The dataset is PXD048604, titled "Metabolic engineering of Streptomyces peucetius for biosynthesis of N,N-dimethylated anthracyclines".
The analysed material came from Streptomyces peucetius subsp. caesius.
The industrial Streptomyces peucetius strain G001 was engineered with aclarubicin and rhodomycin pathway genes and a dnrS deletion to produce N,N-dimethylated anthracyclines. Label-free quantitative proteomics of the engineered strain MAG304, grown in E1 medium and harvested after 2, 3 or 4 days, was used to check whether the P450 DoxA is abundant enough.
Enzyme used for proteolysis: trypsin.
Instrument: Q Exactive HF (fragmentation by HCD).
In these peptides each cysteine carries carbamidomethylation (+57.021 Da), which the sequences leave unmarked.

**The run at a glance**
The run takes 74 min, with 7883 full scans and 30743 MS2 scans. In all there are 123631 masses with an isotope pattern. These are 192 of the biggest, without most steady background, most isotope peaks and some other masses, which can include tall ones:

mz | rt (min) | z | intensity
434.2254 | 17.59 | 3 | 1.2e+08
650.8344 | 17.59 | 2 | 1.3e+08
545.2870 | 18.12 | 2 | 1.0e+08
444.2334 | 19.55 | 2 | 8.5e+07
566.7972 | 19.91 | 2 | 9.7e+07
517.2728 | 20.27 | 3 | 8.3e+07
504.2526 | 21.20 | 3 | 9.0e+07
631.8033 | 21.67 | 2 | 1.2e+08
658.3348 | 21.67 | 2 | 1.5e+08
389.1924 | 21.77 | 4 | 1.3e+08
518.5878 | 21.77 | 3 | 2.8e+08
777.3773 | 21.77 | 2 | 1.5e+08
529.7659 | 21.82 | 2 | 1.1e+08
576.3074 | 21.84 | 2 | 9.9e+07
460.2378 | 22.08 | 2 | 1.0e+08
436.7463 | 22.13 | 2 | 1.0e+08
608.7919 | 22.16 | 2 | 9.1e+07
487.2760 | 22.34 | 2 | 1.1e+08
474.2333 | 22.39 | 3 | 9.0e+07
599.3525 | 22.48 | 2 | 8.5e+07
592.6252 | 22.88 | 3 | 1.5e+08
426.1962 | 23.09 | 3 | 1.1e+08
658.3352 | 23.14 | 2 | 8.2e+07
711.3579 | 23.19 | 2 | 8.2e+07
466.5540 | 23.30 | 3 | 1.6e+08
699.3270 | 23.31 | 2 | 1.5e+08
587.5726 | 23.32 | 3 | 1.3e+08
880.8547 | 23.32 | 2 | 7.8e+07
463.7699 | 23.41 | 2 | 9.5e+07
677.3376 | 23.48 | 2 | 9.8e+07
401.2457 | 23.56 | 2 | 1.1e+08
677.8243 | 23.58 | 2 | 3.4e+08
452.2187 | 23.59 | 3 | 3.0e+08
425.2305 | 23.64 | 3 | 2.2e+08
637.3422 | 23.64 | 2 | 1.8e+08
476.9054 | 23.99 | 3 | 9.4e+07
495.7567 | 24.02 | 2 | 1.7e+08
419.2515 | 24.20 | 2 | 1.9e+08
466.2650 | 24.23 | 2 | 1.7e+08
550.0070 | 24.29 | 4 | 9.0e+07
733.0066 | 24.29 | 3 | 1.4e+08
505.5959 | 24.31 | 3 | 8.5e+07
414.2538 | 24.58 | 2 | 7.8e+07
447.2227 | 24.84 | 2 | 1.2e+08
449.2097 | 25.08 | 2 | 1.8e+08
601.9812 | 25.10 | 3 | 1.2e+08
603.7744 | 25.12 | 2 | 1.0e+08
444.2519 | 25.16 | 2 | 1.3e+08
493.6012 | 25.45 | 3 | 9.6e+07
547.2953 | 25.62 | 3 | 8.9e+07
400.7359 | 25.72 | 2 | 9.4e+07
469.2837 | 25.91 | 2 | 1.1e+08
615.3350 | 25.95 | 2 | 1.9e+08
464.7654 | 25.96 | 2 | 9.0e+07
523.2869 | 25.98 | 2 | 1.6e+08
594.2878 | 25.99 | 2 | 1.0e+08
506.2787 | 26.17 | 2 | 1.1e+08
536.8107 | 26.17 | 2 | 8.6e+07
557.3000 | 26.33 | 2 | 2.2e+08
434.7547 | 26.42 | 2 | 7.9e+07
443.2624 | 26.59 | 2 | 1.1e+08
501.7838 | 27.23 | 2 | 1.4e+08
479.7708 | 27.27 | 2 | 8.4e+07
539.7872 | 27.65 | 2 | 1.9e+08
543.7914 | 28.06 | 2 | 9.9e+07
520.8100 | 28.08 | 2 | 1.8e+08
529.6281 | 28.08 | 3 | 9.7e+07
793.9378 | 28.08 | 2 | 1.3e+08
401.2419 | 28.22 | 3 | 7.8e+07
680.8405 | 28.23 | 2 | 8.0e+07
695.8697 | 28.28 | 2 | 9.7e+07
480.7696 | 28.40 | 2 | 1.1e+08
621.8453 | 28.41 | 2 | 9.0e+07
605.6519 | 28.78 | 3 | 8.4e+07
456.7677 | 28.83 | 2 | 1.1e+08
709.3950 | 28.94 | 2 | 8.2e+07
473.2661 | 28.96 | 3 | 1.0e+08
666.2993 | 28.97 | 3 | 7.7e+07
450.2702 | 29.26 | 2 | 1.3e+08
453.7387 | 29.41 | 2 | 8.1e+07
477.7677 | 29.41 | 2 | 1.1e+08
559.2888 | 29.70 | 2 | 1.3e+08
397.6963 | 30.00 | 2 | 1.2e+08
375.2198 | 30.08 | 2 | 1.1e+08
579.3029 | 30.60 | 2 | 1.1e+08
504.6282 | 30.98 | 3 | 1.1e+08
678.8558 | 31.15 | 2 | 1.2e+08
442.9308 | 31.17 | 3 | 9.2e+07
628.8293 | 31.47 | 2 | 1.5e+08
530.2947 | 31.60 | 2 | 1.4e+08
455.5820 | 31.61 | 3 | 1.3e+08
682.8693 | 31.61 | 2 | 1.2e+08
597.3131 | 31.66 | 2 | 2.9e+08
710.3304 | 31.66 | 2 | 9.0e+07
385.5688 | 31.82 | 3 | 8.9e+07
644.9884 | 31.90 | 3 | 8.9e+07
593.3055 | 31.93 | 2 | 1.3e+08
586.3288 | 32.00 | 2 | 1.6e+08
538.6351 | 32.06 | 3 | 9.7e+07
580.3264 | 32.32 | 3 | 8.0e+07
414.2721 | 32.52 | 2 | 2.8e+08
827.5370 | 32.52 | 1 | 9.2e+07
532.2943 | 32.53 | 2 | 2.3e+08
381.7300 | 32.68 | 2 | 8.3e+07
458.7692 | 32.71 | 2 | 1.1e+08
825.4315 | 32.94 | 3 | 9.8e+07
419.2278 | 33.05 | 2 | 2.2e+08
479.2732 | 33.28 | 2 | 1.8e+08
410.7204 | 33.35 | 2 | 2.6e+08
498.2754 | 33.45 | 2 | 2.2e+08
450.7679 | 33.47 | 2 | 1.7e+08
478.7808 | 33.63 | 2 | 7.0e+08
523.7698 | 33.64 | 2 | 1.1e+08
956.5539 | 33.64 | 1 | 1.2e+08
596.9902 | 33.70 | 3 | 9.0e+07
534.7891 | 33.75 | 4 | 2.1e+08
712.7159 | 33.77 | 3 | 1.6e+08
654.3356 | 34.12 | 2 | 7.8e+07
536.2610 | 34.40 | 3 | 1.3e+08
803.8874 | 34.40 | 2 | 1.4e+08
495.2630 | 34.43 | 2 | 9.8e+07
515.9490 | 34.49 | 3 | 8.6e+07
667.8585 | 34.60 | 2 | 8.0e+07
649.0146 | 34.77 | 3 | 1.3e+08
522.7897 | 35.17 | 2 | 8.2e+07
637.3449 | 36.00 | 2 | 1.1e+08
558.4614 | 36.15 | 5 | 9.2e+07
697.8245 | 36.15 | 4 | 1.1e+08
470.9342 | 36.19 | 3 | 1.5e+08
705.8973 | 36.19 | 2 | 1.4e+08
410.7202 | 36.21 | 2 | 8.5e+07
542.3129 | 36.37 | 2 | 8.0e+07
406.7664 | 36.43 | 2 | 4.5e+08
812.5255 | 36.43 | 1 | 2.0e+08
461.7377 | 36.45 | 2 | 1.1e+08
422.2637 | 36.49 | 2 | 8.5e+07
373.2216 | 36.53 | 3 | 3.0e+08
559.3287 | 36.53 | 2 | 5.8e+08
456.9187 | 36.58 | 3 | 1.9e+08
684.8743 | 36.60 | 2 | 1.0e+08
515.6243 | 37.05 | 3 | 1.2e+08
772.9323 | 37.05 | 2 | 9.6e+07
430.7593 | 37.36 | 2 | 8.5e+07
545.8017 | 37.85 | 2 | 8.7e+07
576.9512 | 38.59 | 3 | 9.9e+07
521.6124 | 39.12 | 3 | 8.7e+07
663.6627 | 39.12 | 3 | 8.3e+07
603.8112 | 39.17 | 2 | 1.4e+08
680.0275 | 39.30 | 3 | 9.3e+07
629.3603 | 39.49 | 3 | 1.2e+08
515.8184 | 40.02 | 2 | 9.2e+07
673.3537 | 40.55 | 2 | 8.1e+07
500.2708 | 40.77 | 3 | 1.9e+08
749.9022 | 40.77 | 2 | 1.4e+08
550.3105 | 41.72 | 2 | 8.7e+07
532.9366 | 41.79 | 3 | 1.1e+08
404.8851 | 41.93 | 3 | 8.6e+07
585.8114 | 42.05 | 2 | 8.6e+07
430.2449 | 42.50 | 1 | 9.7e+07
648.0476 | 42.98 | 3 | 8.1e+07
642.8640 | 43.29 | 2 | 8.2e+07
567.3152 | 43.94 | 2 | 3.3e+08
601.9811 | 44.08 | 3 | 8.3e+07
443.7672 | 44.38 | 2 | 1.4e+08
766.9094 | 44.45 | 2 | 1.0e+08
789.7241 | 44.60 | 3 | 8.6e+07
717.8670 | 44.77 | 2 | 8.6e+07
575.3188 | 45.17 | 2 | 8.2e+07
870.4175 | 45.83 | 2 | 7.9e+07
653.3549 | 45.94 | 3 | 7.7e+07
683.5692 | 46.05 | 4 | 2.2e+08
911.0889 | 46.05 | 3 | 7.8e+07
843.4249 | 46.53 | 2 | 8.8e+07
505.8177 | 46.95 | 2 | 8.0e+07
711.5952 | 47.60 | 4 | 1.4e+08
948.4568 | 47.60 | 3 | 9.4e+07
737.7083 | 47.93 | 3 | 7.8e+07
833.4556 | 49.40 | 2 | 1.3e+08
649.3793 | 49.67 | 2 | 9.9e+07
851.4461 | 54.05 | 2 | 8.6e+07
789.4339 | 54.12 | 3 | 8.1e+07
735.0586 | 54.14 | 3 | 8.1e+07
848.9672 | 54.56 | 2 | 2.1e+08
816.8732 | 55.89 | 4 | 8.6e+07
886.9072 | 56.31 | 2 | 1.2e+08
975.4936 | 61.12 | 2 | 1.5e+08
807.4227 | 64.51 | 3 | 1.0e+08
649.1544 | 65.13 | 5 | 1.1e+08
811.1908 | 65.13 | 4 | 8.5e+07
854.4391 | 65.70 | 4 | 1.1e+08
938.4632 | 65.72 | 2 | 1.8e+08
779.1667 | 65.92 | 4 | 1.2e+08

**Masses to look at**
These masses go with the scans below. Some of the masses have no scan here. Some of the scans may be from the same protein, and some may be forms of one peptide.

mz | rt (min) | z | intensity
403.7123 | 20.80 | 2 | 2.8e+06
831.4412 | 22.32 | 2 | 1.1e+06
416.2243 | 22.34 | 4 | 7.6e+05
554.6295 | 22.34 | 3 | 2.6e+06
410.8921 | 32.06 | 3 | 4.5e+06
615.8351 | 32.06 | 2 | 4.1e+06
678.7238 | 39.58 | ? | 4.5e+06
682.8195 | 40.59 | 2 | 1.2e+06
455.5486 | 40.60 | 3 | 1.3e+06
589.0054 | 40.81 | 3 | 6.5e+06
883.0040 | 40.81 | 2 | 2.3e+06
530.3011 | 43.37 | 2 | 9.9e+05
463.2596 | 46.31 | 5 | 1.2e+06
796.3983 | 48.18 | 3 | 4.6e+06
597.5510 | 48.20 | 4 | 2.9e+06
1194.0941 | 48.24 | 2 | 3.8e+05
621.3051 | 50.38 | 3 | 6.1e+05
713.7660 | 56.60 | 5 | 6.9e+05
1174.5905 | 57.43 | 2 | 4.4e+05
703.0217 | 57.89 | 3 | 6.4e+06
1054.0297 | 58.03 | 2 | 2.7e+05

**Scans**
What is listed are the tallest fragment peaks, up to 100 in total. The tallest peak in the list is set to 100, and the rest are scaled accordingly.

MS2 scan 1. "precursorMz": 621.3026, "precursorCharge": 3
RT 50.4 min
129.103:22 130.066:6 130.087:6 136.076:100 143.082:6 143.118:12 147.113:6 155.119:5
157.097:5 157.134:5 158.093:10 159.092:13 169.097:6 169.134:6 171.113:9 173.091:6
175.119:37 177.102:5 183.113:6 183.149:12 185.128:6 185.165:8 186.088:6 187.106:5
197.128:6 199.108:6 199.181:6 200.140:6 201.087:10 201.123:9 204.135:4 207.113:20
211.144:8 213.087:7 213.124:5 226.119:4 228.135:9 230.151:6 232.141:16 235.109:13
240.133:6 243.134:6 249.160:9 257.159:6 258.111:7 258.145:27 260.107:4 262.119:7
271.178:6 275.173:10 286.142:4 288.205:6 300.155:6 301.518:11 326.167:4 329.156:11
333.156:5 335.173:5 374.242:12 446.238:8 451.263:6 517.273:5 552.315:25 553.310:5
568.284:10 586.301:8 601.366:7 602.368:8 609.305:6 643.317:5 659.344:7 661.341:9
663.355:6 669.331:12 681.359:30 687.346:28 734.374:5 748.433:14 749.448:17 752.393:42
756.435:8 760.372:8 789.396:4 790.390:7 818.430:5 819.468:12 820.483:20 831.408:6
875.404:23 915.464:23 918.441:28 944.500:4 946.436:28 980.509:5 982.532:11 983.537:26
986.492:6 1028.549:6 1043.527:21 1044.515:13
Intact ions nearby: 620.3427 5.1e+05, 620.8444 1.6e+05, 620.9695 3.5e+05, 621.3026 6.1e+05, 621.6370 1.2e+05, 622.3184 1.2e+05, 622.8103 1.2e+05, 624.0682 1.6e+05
Assignment: RGDIGSTMGAYAETYLR as its M+1 isotope 99%
Protein: Orotidine 5'-phosphate decarboxylase (pyrF, A0ABY6I2M1)
Identified fragments: 175.119 [y1]; 288.205 [y2]; 451.263 [y3]; 552.315 [y4]; 681.359 [y5]; 752.393 [y6]; 915.464 [y7]; 986.492 [y8]; 1043.527 [y9]; 329.156 [b3]; 586.301 [b6]; 687.346 [b7]; 875.404 [b9]; 946.436 [b10]; 158.093 [y1-NH3]; 271.178 [y2-NH3]; 663.355 [y5-H2O]; 734.374 [y6-H2O]; 568.284 [b6-H2O]; 669.331 [b7-H2O]; 335.173 [b7-H2O^2]; 659.344 [a7]; 240.133 [IGS-H2O internal]; 258.145 [IGS internal]; 260.107 [MGA internal]; 286.142 [GDI internal]; 136.076 [immonium Y]

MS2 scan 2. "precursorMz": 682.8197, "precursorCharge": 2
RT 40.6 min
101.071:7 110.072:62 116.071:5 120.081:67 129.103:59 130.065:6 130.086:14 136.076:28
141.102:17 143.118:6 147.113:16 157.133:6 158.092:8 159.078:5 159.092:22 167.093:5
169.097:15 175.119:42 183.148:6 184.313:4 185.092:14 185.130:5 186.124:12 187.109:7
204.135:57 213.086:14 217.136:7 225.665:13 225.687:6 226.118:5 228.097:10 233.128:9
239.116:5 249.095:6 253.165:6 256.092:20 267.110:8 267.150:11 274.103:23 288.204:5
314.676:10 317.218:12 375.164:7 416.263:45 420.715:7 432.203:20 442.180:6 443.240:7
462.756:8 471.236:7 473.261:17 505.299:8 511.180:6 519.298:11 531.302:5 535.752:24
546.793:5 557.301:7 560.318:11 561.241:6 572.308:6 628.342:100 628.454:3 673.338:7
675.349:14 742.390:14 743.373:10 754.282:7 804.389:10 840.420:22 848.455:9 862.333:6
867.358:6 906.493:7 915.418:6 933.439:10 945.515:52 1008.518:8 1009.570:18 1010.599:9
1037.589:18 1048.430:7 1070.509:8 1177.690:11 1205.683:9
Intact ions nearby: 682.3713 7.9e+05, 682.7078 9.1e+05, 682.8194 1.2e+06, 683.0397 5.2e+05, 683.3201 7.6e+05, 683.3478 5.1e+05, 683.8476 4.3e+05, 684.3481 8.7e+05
Assignment: FFHEEDGWIGK 99%
Identified fragments: 147.113 [y1]; 204.135 [y2]; 317.218 [y3]; 560.318 [y5]; 675.349 [y6]; 804.389 [y7]; 933.439 [y8]; 1070.509 [y9]; 535.752 [y9^2]; 432.203 [b3]; 561.241 [b4]; 862.333 [b7]; 1048.430 [b8]; 129.103 [y1-H2O]; 130.086 [y1-NH3]; 186.124 [y2-H2O]; 187.109 [y2-NH3]; 915.418 [y8-H2O]; 267.150 [a2]; 511.180 [HEED internal]; 110.072 [immonium H]; 120.081 [immonium F]; 159.092 [immonium W]
Apparently also in the isolation window: YGIHVRPTLPAPDPDAAVR/3 at m/z 682.37, with 175.119 [y1]; 416.263 [y4]; 471.236 [b4]; 628.342 [y6]; 743.373 [y7]; 840.420 [y8]; 1008.518 [y10]; 1037.589 [b9]; 1205.683 [b11]

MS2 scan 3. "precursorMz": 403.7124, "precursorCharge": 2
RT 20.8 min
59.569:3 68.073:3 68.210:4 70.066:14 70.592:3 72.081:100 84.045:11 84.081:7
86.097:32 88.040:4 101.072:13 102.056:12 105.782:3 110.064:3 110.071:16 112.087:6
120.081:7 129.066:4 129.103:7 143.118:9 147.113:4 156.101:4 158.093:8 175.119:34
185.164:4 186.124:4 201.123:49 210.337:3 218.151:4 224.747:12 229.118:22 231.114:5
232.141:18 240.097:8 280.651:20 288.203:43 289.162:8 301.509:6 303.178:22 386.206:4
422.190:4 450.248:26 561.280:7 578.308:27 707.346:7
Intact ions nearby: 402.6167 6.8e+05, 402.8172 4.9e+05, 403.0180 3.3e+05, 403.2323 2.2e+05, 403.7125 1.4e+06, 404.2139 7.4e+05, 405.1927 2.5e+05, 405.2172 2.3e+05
Assignment: VEQFAGR 99%
Identified fragments: 175.119 [y1]; 232.141 [y2]; 303.178 [y3]; 450.248 [y4]; 578.308 [y5]; 707.346 [y6]; 229.118 [b2]; 158.093 [y1-NH3]; 561.280 [y5-NH3]; 201.123 [a2]; 129.066 [AG internal]; 72.081 [immonium V]; 84.045 [immonium E-H2O]; 101.072 [immonium Q]; 102.056 [immonium E]; 112.087 [immonium R-NH3]; 120.081 [immonium F]

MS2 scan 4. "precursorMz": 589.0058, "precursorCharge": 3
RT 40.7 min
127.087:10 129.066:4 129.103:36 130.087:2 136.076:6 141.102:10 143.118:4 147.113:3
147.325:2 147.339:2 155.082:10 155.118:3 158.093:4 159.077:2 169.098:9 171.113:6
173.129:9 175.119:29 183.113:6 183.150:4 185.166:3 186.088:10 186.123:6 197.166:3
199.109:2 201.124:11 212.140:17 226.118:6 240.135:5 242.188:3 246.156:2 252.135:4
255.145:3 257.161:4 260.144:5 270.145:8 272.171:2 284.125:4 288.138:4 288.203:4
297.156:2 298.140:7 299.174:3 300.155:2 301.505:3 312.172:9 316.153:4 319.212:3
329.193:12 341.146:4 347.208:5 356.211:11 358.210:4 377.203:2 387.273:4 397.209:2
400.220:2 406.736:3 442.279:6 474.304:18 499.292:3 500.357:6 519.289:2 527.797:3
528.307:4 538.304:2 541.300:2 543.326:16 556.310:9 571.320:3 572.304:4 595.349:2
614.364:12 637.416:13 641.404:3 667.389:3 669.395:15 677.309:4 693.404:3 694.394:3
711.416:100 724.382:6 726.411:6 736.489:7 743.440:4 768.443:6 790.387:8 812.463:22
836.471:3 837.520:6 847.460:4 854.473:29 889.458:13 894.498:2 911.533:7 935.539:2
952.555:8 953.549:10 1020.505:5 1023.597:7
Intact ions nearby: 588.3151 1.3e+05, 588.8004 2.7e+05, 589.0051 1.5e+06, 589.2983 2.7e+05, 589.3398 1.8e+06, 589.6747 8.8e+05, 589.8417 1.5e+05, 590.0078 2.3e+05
Assignment: KLGEAGLGQVTPATLGPR 99%
Identified fragments: 175.119 [y1]; 272.171 [y2]; 329.193 [y3]; 442.279 [y4]; 543.326 [y5]; 614.364 [y6]; 711.416 [y7]; 356.211 [y7^2]; 812.463 [y8]; 406.736 [y8^2]; 911.533 [y9]; 242.188 [b2]; 499.292 [b5]; 556.310 [b6]; 669.395 [b7]; 726.411 [b8]; 854.473 [b9]; 953.549 [b10]; 527.797 [b11^2]; 158.093 [y1-NH3]; 255.145 [y2-NH3]; 299.174 [y6-NH3^2]; 693.404 [y7-H2O]; 694.394 [y7-NH3]; 347.208 [y7-H2O^2]; 894.498 [y9-NH3]; 141.102 [b3-H2O^2]; 538.304 [b6-H2O]; 270.145 [b6-NH3^2]; 836.471 [b9-H2O]; 935.539 [b10-H2O]; 519.289 [b11-NH3^2]; 641.404 [a7]; 127.087 [GP-CO internal]; 129.066 [AG internal]; 143.118 [LG-CO internal]; 155.082 [GP internal]; 169.098 [PA internal]; 171.113 [LG internal]; 173.129 [VT-CO internal]; 183.113 [VT-H2O internal]; 186.088 [GQ internal]; 199.109 [TP internal]; 201.124 [VT internal]; 300.155 [LGE internal]

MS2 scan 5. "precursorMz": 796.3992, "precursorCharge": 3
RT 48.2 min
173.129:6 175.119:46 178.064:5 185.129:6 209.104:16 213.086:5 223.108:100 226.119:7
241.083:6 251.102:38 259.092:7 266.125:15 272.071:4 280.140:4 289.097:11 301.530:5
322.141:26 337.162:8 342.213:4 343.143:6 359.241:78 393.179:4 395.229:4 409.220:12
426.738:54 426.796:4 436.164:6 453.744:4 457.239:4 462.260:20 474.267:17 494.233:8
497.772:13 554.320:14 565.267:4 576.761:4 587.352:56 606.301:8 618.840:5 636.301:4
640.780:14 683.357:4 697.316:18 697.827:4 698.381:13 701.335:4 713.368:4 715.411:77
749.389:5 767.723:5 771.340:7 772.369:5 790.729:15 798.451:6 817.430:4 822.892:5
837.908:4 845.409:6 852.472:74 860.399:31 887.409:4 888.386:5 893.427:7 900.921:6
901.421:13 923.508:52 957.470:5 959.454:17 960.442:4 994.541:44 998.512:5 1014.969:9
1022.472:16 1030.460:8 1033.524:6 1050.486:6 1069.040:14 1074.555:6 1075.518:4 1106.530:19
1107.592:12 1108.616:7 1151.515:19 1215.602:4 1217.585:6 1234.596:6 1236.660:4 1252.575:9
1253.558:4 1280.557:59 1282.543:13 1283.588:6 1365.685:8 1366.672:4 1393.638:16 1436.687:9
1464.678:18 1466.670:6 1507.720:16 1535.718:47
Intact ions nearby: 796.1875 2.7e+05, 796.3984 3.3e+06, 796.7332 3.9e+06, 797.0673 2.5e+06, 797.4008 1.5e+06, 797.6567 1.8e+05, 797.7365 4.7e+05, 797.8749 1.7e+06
Assignment: SYAAGRWTEEELAAHQLDALR 99%
Identified fragments: 175.119 [y1]; 359.241 [y3]; 474.267 [y4]; 587.352 [y5]; 715.411 [y6]; 852.472 [y7]; 426.738 [y7^2]; 923.508 [y8]; 462.260 [y8^2]; 994.541 [y9]; 497.772 [y9^2]; 554.320 [y10^2]; 1236.660 [y11]; 618.840 [y11^2]; 683.357 [y12^2]; 1033.524 [y18^2]; 1069.040 [y19^2]; 251.102 [b2]; 322.141 [b3]; 393.179 [b4]; 606.301 [b6]; 893.427 [b8]; 1022.472 [b9]; 1151.515 [b10]; 1280.557 [b11]; 640.780 [b11^2]; 1393.638 [b12]; 697.316 [b12^2]; 1464.678 [b13]; 1535.718 [b14]; 900.921 [b16^2]; 957.470 [b17^2]; 1014.969 [b18^2]; 1050.486 [b19^2]; 342.213 [y3-NH3]; 457.239 [y4-NH3]; 698.381 [y6-NH3]; 453.744 [y8-NH3^2]; 223.108 [a2]; 1436.687 [a13]; 1507.720 [a14]; 790.729 [precursor-NH3^3]; 185.129 [LA internal]; 209.104 [AH internal]; 241.083 [EE-H2O internal]; 259.092 [EE internal]; 266.125 [HQ internal]; 280.140 [AAH internal]; 337.162 [AHQ internal]; 494.233 [HQLD internal]; 901.421 [b16^2+i]

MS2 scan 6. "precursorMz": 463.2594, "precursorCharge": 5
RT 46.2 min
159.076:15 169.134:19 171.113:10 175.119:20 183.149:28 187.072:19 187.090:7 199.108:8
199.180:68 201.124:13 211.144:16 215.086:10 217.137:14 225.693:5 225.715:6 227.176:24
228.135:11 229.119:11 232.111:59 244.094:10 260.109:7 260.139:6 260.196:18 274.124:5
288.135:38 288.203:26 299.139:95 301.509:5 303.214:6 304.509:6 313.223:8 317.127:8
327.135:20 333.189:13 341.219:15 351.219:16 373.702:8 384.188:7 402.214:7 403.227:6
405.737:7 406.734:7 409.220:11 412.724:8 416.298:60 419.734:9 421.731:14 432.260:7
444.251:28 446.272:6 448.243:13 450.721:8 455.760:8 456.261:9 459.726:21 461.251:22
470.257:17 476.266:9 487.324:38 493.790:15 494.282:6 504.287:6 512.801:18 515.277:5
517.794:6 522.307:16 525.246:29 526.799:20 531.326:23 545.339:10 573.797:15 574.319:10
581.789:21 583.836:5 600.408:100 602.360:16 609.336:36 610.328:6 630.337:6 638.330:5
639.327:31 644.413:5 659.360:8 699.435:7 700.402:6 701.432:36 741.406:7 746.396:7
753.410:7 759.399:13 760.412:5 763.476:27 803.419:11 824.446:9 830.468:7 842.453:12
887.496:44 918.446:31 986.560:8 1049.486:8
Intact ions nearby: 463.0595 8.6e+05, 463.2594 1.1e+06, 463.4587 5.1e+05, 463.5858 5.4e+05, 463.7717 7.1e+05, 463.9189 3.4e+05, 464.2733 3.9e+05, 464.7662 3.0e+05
Assignment: unknown
Several fragments fit a peptide of similar m/z: LLLMDGHSLAYR/3 at m/z 463.58, with 175.119 [y1]; 227.176 [b2]; 409.220 [y3]; 522.307 [y4]; 609.336 [y5]; 746.396 [y6]; 803.419 [y7]; 918.446 [y8]; 1049.486 [y9]

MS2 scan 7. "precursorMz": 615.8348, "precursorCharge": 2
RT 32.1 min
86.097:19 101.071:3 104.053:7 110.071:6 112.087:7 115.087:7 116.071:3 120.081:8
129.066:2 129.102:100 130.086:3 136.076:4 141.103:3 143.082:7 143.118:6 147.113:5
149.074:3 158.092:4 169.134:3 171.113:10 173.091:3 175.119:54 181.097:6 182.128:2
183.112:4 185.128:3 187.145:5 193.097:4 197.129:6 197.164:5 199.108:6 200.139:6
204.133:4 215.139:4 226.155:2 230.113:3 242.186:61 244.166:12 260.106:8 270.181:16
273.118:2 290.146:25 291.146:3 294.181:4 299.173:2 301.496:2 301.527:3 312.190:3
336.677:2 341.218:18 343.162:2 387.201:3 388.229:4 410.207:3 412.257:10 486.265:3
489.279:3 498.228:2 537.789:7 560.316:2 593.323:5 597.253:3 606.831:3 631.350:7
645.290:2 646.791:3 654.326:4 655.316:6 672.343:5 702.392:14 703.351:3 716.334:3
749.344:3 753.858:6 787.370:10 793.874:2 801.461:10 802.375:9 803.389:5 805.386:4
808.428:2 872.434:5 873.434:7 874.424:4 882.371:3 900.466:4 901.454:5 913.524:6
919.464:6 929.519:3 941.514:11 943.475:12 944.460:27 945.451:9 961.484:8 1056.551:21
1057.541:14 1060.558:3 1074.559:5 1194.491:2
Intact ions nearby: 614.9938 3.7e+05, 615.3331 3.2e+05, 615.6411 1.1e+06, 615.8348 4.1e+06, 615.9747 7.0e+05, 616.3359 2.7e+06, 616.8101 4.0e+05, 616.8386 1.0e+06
Assignment: AVMQVAAAGTGVR 95%
Protein: HpcH/HpaI aldolase/citrate lyase family protein (OGH68_04220, A0ABY6I195)
Identified fragments: 175.119 [y1]; 489.279 [y5]; 560.316 [y6]; 631.350 [y7]; 702.392 [y8]; 801.461 [y9]; 929.519 [y10]; 1060.558 [y11]; 171.113 [b2]; 900.466 [b10]; 1056.551 [b12]; 158.092 [y1-NH3]; 654.326 [b7-NH3]; 143.118 [a2]; 606.831 [precursor-H2O^2]; 101.071 [immonium Q]; 104.053 [immonium M]; 112.087 [immonium R-NH3]

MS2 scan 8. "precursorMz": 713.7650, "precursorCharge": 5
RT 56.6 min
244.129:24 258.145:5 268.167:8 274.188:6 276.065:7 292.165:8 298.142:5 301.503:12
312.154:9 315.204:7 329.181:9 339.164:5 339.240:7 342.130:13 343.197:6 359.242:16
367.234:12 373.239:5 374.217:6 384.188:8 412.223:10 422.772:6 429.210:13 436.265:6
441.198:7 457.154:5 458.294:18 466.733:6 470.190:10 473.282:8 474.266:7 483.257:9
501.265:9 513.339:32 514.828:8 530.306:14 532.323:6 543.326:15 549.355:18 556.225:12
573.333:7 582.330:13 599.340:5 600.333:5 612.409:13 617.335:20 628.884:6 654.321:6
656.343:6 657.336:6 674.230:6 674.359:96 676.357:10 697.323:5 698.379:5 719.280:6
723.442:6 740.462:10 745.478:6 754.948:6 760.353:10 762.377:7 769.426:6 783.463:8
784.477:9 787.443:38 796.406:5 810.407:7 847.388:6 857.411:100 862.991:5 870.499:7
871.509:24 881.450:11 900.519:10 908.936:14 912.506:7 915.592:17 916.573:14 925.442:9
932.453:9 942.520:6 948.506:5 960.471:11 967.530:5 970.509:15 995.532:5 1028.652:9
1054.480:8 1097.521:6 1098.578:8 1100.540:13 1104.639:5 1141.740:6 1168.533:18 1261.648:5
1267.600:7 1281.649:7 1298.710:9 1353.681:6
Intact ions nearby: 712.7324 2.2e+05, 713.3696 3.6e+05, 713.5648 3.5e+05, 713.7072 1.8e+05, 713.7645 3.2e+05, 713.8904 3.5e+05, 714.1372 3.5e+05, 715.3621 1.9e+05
Assignment: unassigned

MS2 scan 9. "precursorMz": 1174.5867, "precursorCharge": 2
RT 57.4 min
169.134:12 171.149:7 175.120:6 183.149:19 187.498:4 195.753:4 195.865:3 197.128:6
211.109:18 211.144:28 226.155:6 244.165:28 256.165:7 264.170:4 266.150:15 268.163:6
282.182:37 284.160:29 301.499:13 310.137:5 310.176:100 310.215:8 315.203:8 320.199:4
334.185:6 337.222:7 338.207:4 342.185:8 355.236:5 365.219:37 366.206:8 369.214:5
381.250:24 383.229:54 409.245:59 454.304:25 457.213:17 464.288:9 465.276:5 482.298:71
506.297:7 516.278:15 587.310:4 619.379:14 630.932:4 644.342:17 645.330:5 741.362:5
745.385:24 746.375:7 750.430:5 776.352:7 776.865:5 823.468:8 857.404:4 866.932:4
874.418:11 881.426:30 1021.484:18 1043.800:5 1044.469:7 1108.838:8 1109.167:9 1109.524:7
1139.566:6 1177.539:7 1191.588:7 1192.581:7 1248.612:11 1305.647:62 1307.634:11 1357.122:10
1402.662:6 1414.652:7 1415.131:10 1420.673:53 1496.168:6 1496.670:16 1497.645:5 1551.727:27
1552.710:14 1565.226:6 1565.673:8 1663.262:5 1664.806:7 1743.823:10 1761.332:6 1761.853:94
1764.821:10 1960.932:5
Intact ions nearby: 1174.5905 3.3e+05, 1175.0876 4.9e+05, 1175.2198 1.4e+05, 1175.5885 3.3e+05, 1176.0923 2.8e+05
Assignment: no reliable match

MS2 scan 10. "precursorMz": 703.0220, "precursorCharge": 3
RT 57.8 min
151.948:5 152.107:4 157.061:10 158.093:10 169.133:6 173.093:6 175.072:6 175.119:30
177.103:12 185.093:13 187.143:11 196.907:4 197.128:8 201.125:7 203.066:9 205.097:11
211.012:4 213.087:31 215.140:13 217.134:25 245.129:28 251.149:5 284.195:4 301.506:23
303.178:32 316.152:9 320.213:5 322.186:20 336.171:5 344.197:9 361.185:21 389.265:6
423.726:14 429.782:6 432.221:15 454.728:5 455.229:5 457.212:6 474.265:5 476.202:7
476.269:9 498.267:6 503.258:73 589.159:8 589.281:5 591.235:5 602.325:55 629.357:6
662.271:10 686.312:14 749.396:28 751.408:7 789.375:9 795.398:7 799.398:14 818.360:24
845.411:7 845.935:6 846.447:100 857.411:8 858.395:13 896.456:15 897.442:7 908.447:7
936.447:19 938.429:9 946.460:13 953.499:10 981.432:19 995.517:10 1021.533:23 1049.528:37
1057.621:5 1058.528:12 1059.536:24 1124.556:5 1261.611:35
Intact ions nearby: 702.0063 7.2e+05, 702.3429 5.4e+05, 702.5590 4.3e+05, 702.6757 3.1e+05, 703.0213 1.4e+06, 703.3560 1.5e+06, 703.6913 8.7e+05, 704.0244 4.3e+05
Assignment: SDLTTDRFLPDPFVAEAGR 99%
Identified fragments: 175.119 [y1]; 303.178 [y3]; 432.221 [y4]; 503.258 [y5]; 602.325 [y6]; 749.396 [y7]; 846.447 [y8]; 423.726 [y8^2]; 1058.528 [y10]; 845.935 [y15^2]; 896.456 [y16^2]; 203.066 [b2]; 316.152 [b3]; 789.375 [b7]; 936.447 [b8]; 1049.528 [b9]; 1261.611 [b11]; 158.093 [y1-NH3]; 175.072 [a2]; 908.447 [a8]; 1021.533 [a9]; 185.093 [PD-CO internal]; 187.143 [LT-CO internal]; 197.128 [LT-H2O internal]; 213.087 [PD internal]; 215.140 [LT internal]; 217.134 [PF-CO internal]; 245.129 [PF internal]; 344.197 [PFV internal]; 457.212 [PDPF internal]

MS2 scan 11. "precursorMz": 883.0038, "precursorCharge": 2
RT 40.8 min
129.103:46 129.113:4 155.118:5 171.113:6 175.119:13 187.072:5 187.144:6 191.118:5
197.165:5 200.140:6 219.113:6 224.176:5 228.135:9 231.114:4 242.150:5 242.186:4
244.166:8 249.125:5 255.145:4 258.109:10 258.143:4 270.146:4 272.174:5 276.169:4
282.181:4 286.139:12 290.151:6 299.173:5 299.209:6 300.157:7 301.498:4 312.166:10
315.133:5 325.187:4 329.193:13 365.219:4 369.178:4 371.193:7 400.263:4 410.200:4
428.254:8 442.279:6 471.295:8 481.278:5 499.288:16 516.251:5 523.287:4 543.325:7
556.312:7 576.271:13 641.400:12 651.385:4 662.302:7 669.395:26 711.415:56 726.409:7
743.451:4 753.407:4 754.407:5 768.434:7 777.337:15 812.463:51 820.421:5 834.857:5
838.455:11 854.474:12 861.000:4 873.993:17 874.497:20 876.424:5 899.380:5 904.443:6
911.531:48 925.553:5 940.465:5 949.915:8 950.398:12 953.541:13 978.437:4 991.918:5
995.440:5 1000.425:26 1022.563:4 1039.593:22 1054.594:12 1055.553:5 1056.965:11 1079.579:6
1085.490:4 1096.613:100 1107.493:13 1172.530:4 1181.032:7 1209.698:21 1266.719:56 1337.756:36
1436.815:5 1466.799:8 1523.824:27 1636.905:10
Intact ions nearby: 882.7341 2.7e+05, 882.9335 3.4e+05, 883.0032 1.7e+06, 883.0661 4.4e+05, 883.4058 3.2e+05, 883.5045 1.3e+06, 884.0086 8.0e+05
Same neutral mass as scan 4, in a different charge state and at about the same time. Shared peaks include that scan's y1, y2, y3, y4, y5, y7, y8 and y9.
Assignment: KLGEAGLGQVTPATLGPR 99%
Identified fragments: 175.119 [y1]; 272.174 [y2]; 329.193 [y3]; 442.279 [y4]; 543.325 [y5]; 711.415 [y7]; 812.463 [y8]; 911.531 [y9]; 1039.593 [y10]; 1096.613 [y11]; 1209.698 [y12]; 1266.719 [y13]; 1337.756 [y14]; 1466.799 [y15]; 1523.824 [y16]; 1636.905 [y17]; 242.186 [b2]; 299.209 [b3]; 428.254 [b4]; 499.288 [b5]; 556.312 [b6]; 669.395 [b7]; 726.409 [b8]; 854.474 [b9]; 953.541 [b10]; 1054.594 [b11]; 1436.815 [b15]; 255.145 [y2-NH3]; 312.166 [y3-NH3]; 1022.563 [y10-NH3]; 1079.579 [y11-NH3]; 753.407 [y16-H2O^2]; 224.176 [b2-H2O]; 282.181 [b3-NH3]; 481.278 [b5-H2O]; 651.385 [b7-H2O]; 471.295 [a5]; 641.400 [a7]; 925.553 [a10]; 873.993 [precursor-H2O^2]; 874.497 [precursor-NH3^2]; 171.113 [LG internal]; 187.072 [GE internal]; 200.140 [QV-CO internal]; 228.135 [QV internal]; 242.150 [AGL internal]; 258.109 [GEA internal]; 270.146 [TPA internal]; 299.173 [LGQ internal]; 300.157 [LGE internal]; 315.133 [GEAG internal]; 371.193 [LGEA internal]; 129.113 [immonium R]

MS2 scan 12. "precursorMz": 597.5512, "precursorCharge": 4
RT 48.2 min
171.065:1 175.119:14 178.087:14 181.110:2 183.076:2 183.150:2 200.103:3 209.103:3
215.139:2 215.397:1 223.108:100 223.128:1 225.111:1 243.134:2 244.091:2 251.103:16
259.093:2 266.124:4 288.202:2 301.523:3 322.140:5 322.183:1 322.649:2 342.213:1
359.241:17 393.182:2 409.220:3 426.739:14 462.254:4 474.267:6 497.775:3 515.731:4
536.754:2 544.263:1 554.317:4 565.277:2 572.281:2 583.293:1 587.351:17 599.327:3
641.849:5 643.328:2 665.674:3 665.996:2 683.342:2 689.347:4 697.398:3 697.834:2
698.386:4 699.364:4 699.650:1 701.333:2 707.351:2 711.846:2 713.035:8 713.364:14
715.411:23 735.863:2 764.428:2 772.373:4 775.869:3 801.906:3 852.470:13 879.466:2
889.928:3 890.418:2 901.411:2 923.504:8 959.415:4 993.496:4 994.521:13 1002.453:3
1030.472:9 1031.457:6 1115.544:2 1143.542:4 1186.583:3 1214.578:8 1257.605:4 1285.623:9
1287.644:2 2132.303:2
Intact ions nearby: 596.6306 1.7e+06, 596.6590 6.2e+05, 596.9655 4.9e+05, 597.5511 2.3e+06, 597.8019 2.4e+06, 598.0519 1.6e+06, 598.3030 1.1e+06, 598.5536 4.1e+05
The same neutral mass as scan 5, in a different charge state and at about the same time. Shared peaks include scan 5's y5, y6, y7, y7^2, y8, y8^2, y9^2 and y10^2.
Assignment: SYAAGRWTEEELAAHQLDALR 99%
Identified fragments: 175.119 [y1]; 288.202 [y2]; 359.241 [y3]; 474.267 [y4]; 587.351 [y5]; 715.411 [y6]; 852.470 [y7]; 426.739 [y7^2]; 923.504 [y8]; 462.254 [y8^2]; 497.775 [y9^2]; 554.317 [y10^2]; 665.674 [y17^3]; 689.347 [y18^3]; 713.035 [y19^3]; 251.103 [b2]; 322.140 [b3]; 393.182 [b4]; 342.213 [y3-NH3]; 697.398 [y6-H2O]; 698.386 [y6-NH3]; 223.108 [a2]; 181.110 [AH-CO internal]; 200.103 [AAG internal]; 209.103 [AH internal]; 215.139 [EL-CO internal]; 243.134 [EL internal]; 259.093 [EE internal]; 266.124 [HQ internal]; 713.364 [y19^3+i]

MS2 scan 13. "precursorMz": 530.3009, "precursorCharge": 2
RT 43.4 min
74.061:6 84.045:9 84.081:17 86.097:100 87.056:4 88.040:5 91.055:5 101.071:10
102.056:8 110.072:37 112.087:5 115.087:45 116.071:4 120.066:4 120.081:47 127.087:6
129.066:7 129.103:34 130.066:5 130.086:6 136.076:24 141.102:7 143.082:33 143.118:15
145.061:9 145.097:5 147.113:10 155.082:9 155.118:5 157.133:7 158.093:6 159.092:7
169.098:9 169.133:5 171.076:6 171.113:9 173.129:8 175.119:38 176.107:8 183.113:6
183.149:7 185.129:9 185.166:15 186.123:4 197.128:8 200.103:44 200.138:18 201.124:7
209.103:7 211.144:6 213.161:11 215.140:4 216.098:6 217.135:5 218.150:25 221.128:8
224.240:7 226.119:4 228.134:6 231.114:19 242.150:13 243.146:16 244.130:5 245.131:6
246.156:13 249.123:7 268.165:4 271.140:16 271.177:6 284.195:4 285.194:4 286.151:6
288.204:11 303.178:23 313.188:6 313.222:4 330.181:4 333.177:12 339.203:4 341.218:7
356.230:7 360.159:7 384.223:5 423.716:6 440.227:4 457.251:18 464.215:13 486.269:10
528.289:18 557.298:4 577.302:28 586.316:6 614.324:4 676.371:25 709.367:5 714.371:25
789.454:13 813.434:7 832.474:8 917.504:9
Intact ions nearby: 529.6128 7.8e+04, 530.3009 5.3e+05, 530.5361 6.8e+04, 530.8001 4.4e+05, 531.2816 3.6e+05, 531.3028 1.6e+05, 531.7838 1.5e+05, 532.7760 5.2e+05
Assignment: AAGALVLMDAK 99%
Protein: Orotidine 5'-phosphate decarboxylase (pyrF, A0ABY6I2M1)
Identified fragments: 147.113 [y1]; 218.150 [y2]; 333.177 [y3]; 464.215 [y4]; 577.302 [y5]; 676.371 [y6]; 789.454 [y7]; 917.504 [y9]; 143.082 [b2]; 200.103 [b3]; 271.140 [b4]; 384.223 [b5]; 129.103 [y1-H2O]; 130.086 [y1-NH3]; 200.138 [y2-H2O]; 201.124 [y2-NH3]; 486.269 [y10-NH3^2]; 115.087 [a2]; 243.146 [a4]; 356.230 [a5]; 242.150 [GAL internal]; 284.195 [ALV internal]; 313.188 [AGAL internal]; 341.218 [GALV internal]; 360.159 [LMD internal]; 84.081 [immonium K-NH3]; 86.097 [immonium L/I]; 88.040 [immonium D]
Apparently also in the isolation window: FTVWAPNAR/2 at m/z 531.28, with 175.119 [y1]; 246.156 [y2]; 249.123 [b2]; 457.251 [y4]; 528.289 [y5]; 714.371 [y6]; 813.434 [y7]

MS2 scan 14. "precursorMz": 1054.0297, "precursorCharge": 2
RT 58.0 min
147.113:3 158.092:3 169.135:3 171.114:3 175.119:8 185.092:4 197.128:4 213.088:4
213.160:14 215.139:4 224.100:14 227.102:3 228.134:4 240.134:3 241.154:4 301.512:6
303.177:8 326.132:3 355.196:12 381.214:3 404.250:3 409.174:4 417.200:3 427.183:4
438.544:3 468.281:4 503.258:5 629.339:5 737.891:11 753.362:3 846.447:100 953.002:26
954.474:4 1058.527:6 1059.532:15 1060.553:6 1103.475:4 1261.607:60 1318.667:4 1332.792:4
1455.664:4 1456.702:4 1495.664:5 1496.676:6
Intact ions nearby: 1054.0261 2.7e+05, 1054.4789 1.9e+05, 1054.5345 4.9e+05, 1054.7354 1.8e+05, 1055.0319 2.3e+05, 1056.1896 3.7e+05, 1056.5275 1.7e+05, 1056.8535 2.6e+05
Same neutral mass as scan 10, in a different charge state and at about the same time. The peaks in common include scan 10's b11, y1, y3, y5, y8 and y10.
Assignment: SDLTTDRFLPDPFVAEAGR 99%
Identified fragments: 175.119 [y1]; 303.177 [y3]; 503.258 [y5]; 846.447 [y8]; 1058.527 [y10]; 1318.667 [y12]; 737.891 [y13^2]; 953.002 [y17^2]; 417.200 [b4]; 1261.607 [b11]; 753.362 [b13^2]; 158.092 [y1-NH3]; 171.114 [VA internal]; 185.092 [PD-CO internal]; 197.128 [LT-H2O internal]; 213.088 [PD internal]; 215.139 [LT internal]

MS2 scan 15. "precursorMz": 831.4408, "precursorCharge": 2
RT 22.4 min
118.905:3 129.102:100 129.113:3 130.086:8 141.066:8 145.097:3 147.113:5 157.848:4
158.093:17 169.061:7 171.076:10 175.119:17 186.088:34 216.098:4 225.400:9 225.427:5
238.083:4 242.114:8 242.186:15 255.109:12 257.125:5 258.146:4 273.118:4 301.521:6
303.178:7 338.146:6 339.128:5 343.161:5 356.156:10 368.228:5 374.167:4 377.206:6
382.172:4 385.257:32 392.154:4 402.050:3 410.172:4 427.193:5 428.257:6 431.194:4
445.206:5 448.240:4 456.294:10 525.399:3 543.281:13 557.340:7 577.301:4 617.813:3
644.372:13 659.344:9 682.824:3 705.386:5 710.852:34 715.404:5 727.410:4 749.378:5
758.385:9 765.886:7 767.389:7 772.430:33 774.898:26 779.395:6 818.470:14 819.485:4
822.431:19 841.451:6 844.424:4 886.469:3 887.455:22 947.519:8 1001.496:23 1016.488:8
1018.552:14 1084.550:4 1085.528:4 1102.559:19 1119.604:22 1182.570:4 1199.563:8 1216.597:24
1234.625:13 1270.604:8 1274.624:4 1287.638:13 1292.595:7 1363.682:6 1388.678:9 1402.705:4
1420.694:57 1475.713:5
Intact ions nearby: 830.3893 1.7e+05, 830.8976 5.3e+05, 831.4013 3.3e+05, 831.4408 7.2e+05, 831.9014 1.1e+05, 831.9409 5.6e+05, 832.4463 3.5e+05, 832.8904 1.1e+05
Assignment: LKGEDTAEIRTATEK 99%
Identified fragments: 147.113 [y1]; 377.206 [y3]; 448.240 [y4]; 705.386 [y6]; 818.470 [y7]; 947.519 [y8]; 1018.552 [y9]; 1119.604 [y10]; 1234.625 [y11]; 617.813 [y11^2]; 1363.682 [y12]; 1420.694 [y13]; 710.852 [y13^2]; 774.898 [y14^2]; 242.186 [b2]; 428.257 [b4]; 543.281 [b5]; 758.385 [b14^2]; 129.102 [y1-H2O]; 130.086 [y1-NH3]; 258.146 [y2-H2O]; 1102.559 [y10-NH3]; 1216.597 [y11-H2O]; 1402.705 [y13-H2O]; 765.886 [y14-H2O^2]; 749.378 [b14-H2O^2]; 822.431 [precursor-H2O^2]; 129.113 [immonium R]

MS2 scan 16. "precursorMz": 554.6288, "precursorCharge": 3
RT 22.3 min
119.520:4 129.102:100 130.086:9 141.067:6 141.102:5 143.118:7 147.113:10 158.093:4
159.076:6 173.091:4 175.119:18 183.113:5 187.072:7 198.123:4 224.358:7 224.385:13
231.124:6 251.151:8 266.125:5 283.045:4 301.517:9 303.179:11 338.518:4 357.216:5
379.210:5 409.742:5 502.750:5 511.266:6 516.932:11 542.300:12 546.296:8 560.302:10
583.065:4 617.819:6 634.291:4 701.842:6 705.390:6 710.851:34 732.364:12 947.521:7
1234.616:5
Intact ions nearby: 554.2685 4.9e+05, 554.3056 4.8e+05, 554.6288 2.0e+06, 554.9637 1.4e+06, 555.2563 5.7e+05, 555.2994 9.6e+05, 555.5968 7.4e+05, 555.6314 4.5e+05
Same neutral mass as scan 15, in a different charge state and at about the same time. Recurring here: scan 15's y1, y6, y8, y11, y11^2 and y13^2.
Assignment: LKGEDTAEIRTATEK 99%
Identified fragments: 147.113 [y1]; 705.390 [y6]; 409.742 [y7^2]; 947.521 [y8]; 560.302 [y10^2]; 1234.616 [y11]; 617.819 [y11^2]; 710.851 [y13^2]; 516.932 [y14^3]; 129.102 [y1-H2O]; 130.086 [y1-NH3]; 701.842 [y13-H2O^2]; 141.102 [b3-H2O^2]

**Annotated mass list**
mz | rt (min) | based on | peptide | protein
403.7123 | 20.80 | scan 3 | VEQFAGR | -
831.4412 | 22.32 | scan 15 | LKGEDTAEIRTATEK | -
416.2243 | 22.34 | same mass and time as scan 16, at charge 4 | LKGEDTAEIRTATEK | -
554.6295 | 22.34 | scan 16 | LKGEDTAEIRTATEK | -
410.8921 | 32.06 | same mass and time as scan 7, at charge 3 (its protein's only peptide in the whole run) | AVMQVAAAGTGVR | HpcH/HpaI aldolase/citrate lyase family protein (A0ABY6I195) (rests on one peptide)
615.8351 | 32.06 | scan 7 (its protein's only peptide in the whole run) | AVMQVAAAGTGVR | HpcH/HpaI aldolase/citrate lyase family protein (A0ABY6I195) (rests on one peptide)
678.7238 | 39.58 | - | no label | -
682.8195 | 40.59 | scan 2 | FFHEEDGWIGK | -
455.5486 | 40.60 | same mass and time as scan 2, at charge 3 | FFHEEDGWIGK | -
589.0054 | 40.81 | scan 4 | KLGEAGLGQVTPATLGPR | -
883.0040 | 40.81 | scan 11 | KLGEAGLGQVTPATLGPR | -
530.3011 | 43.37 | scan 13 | AAGALVLMDAK | pyrF
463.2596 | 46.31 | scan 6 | no label | -
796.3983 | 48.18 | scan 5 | SYAAGRWTEEELAAHQLDALR | -
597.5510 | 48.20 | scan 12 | SYAAGRWTEEELAAHQLDALR | -
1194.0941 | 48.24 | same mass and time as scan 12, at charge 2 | SYAAGRWTEEELAAHQLDALR | -
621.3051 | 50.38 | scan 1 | RGDIGSTMGAYAETYLR as its M+1 isotope | pyrF
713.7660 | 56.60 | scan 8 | no label | -
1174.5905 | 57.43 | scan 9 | no label | -
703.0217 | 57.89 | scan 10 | SDLTTDRFLPDPFVAEAGR | -
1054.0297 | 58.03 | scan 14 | SDLTTDRFLPDPFVAEAGR | -

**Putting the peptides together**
- Scans 1 and 13: 2 peptides of Orotidine 5'-phosphate decarboxylase (pyrF, A0ABY6I2M1). These scans cover residues 89-116 of its 280 residues.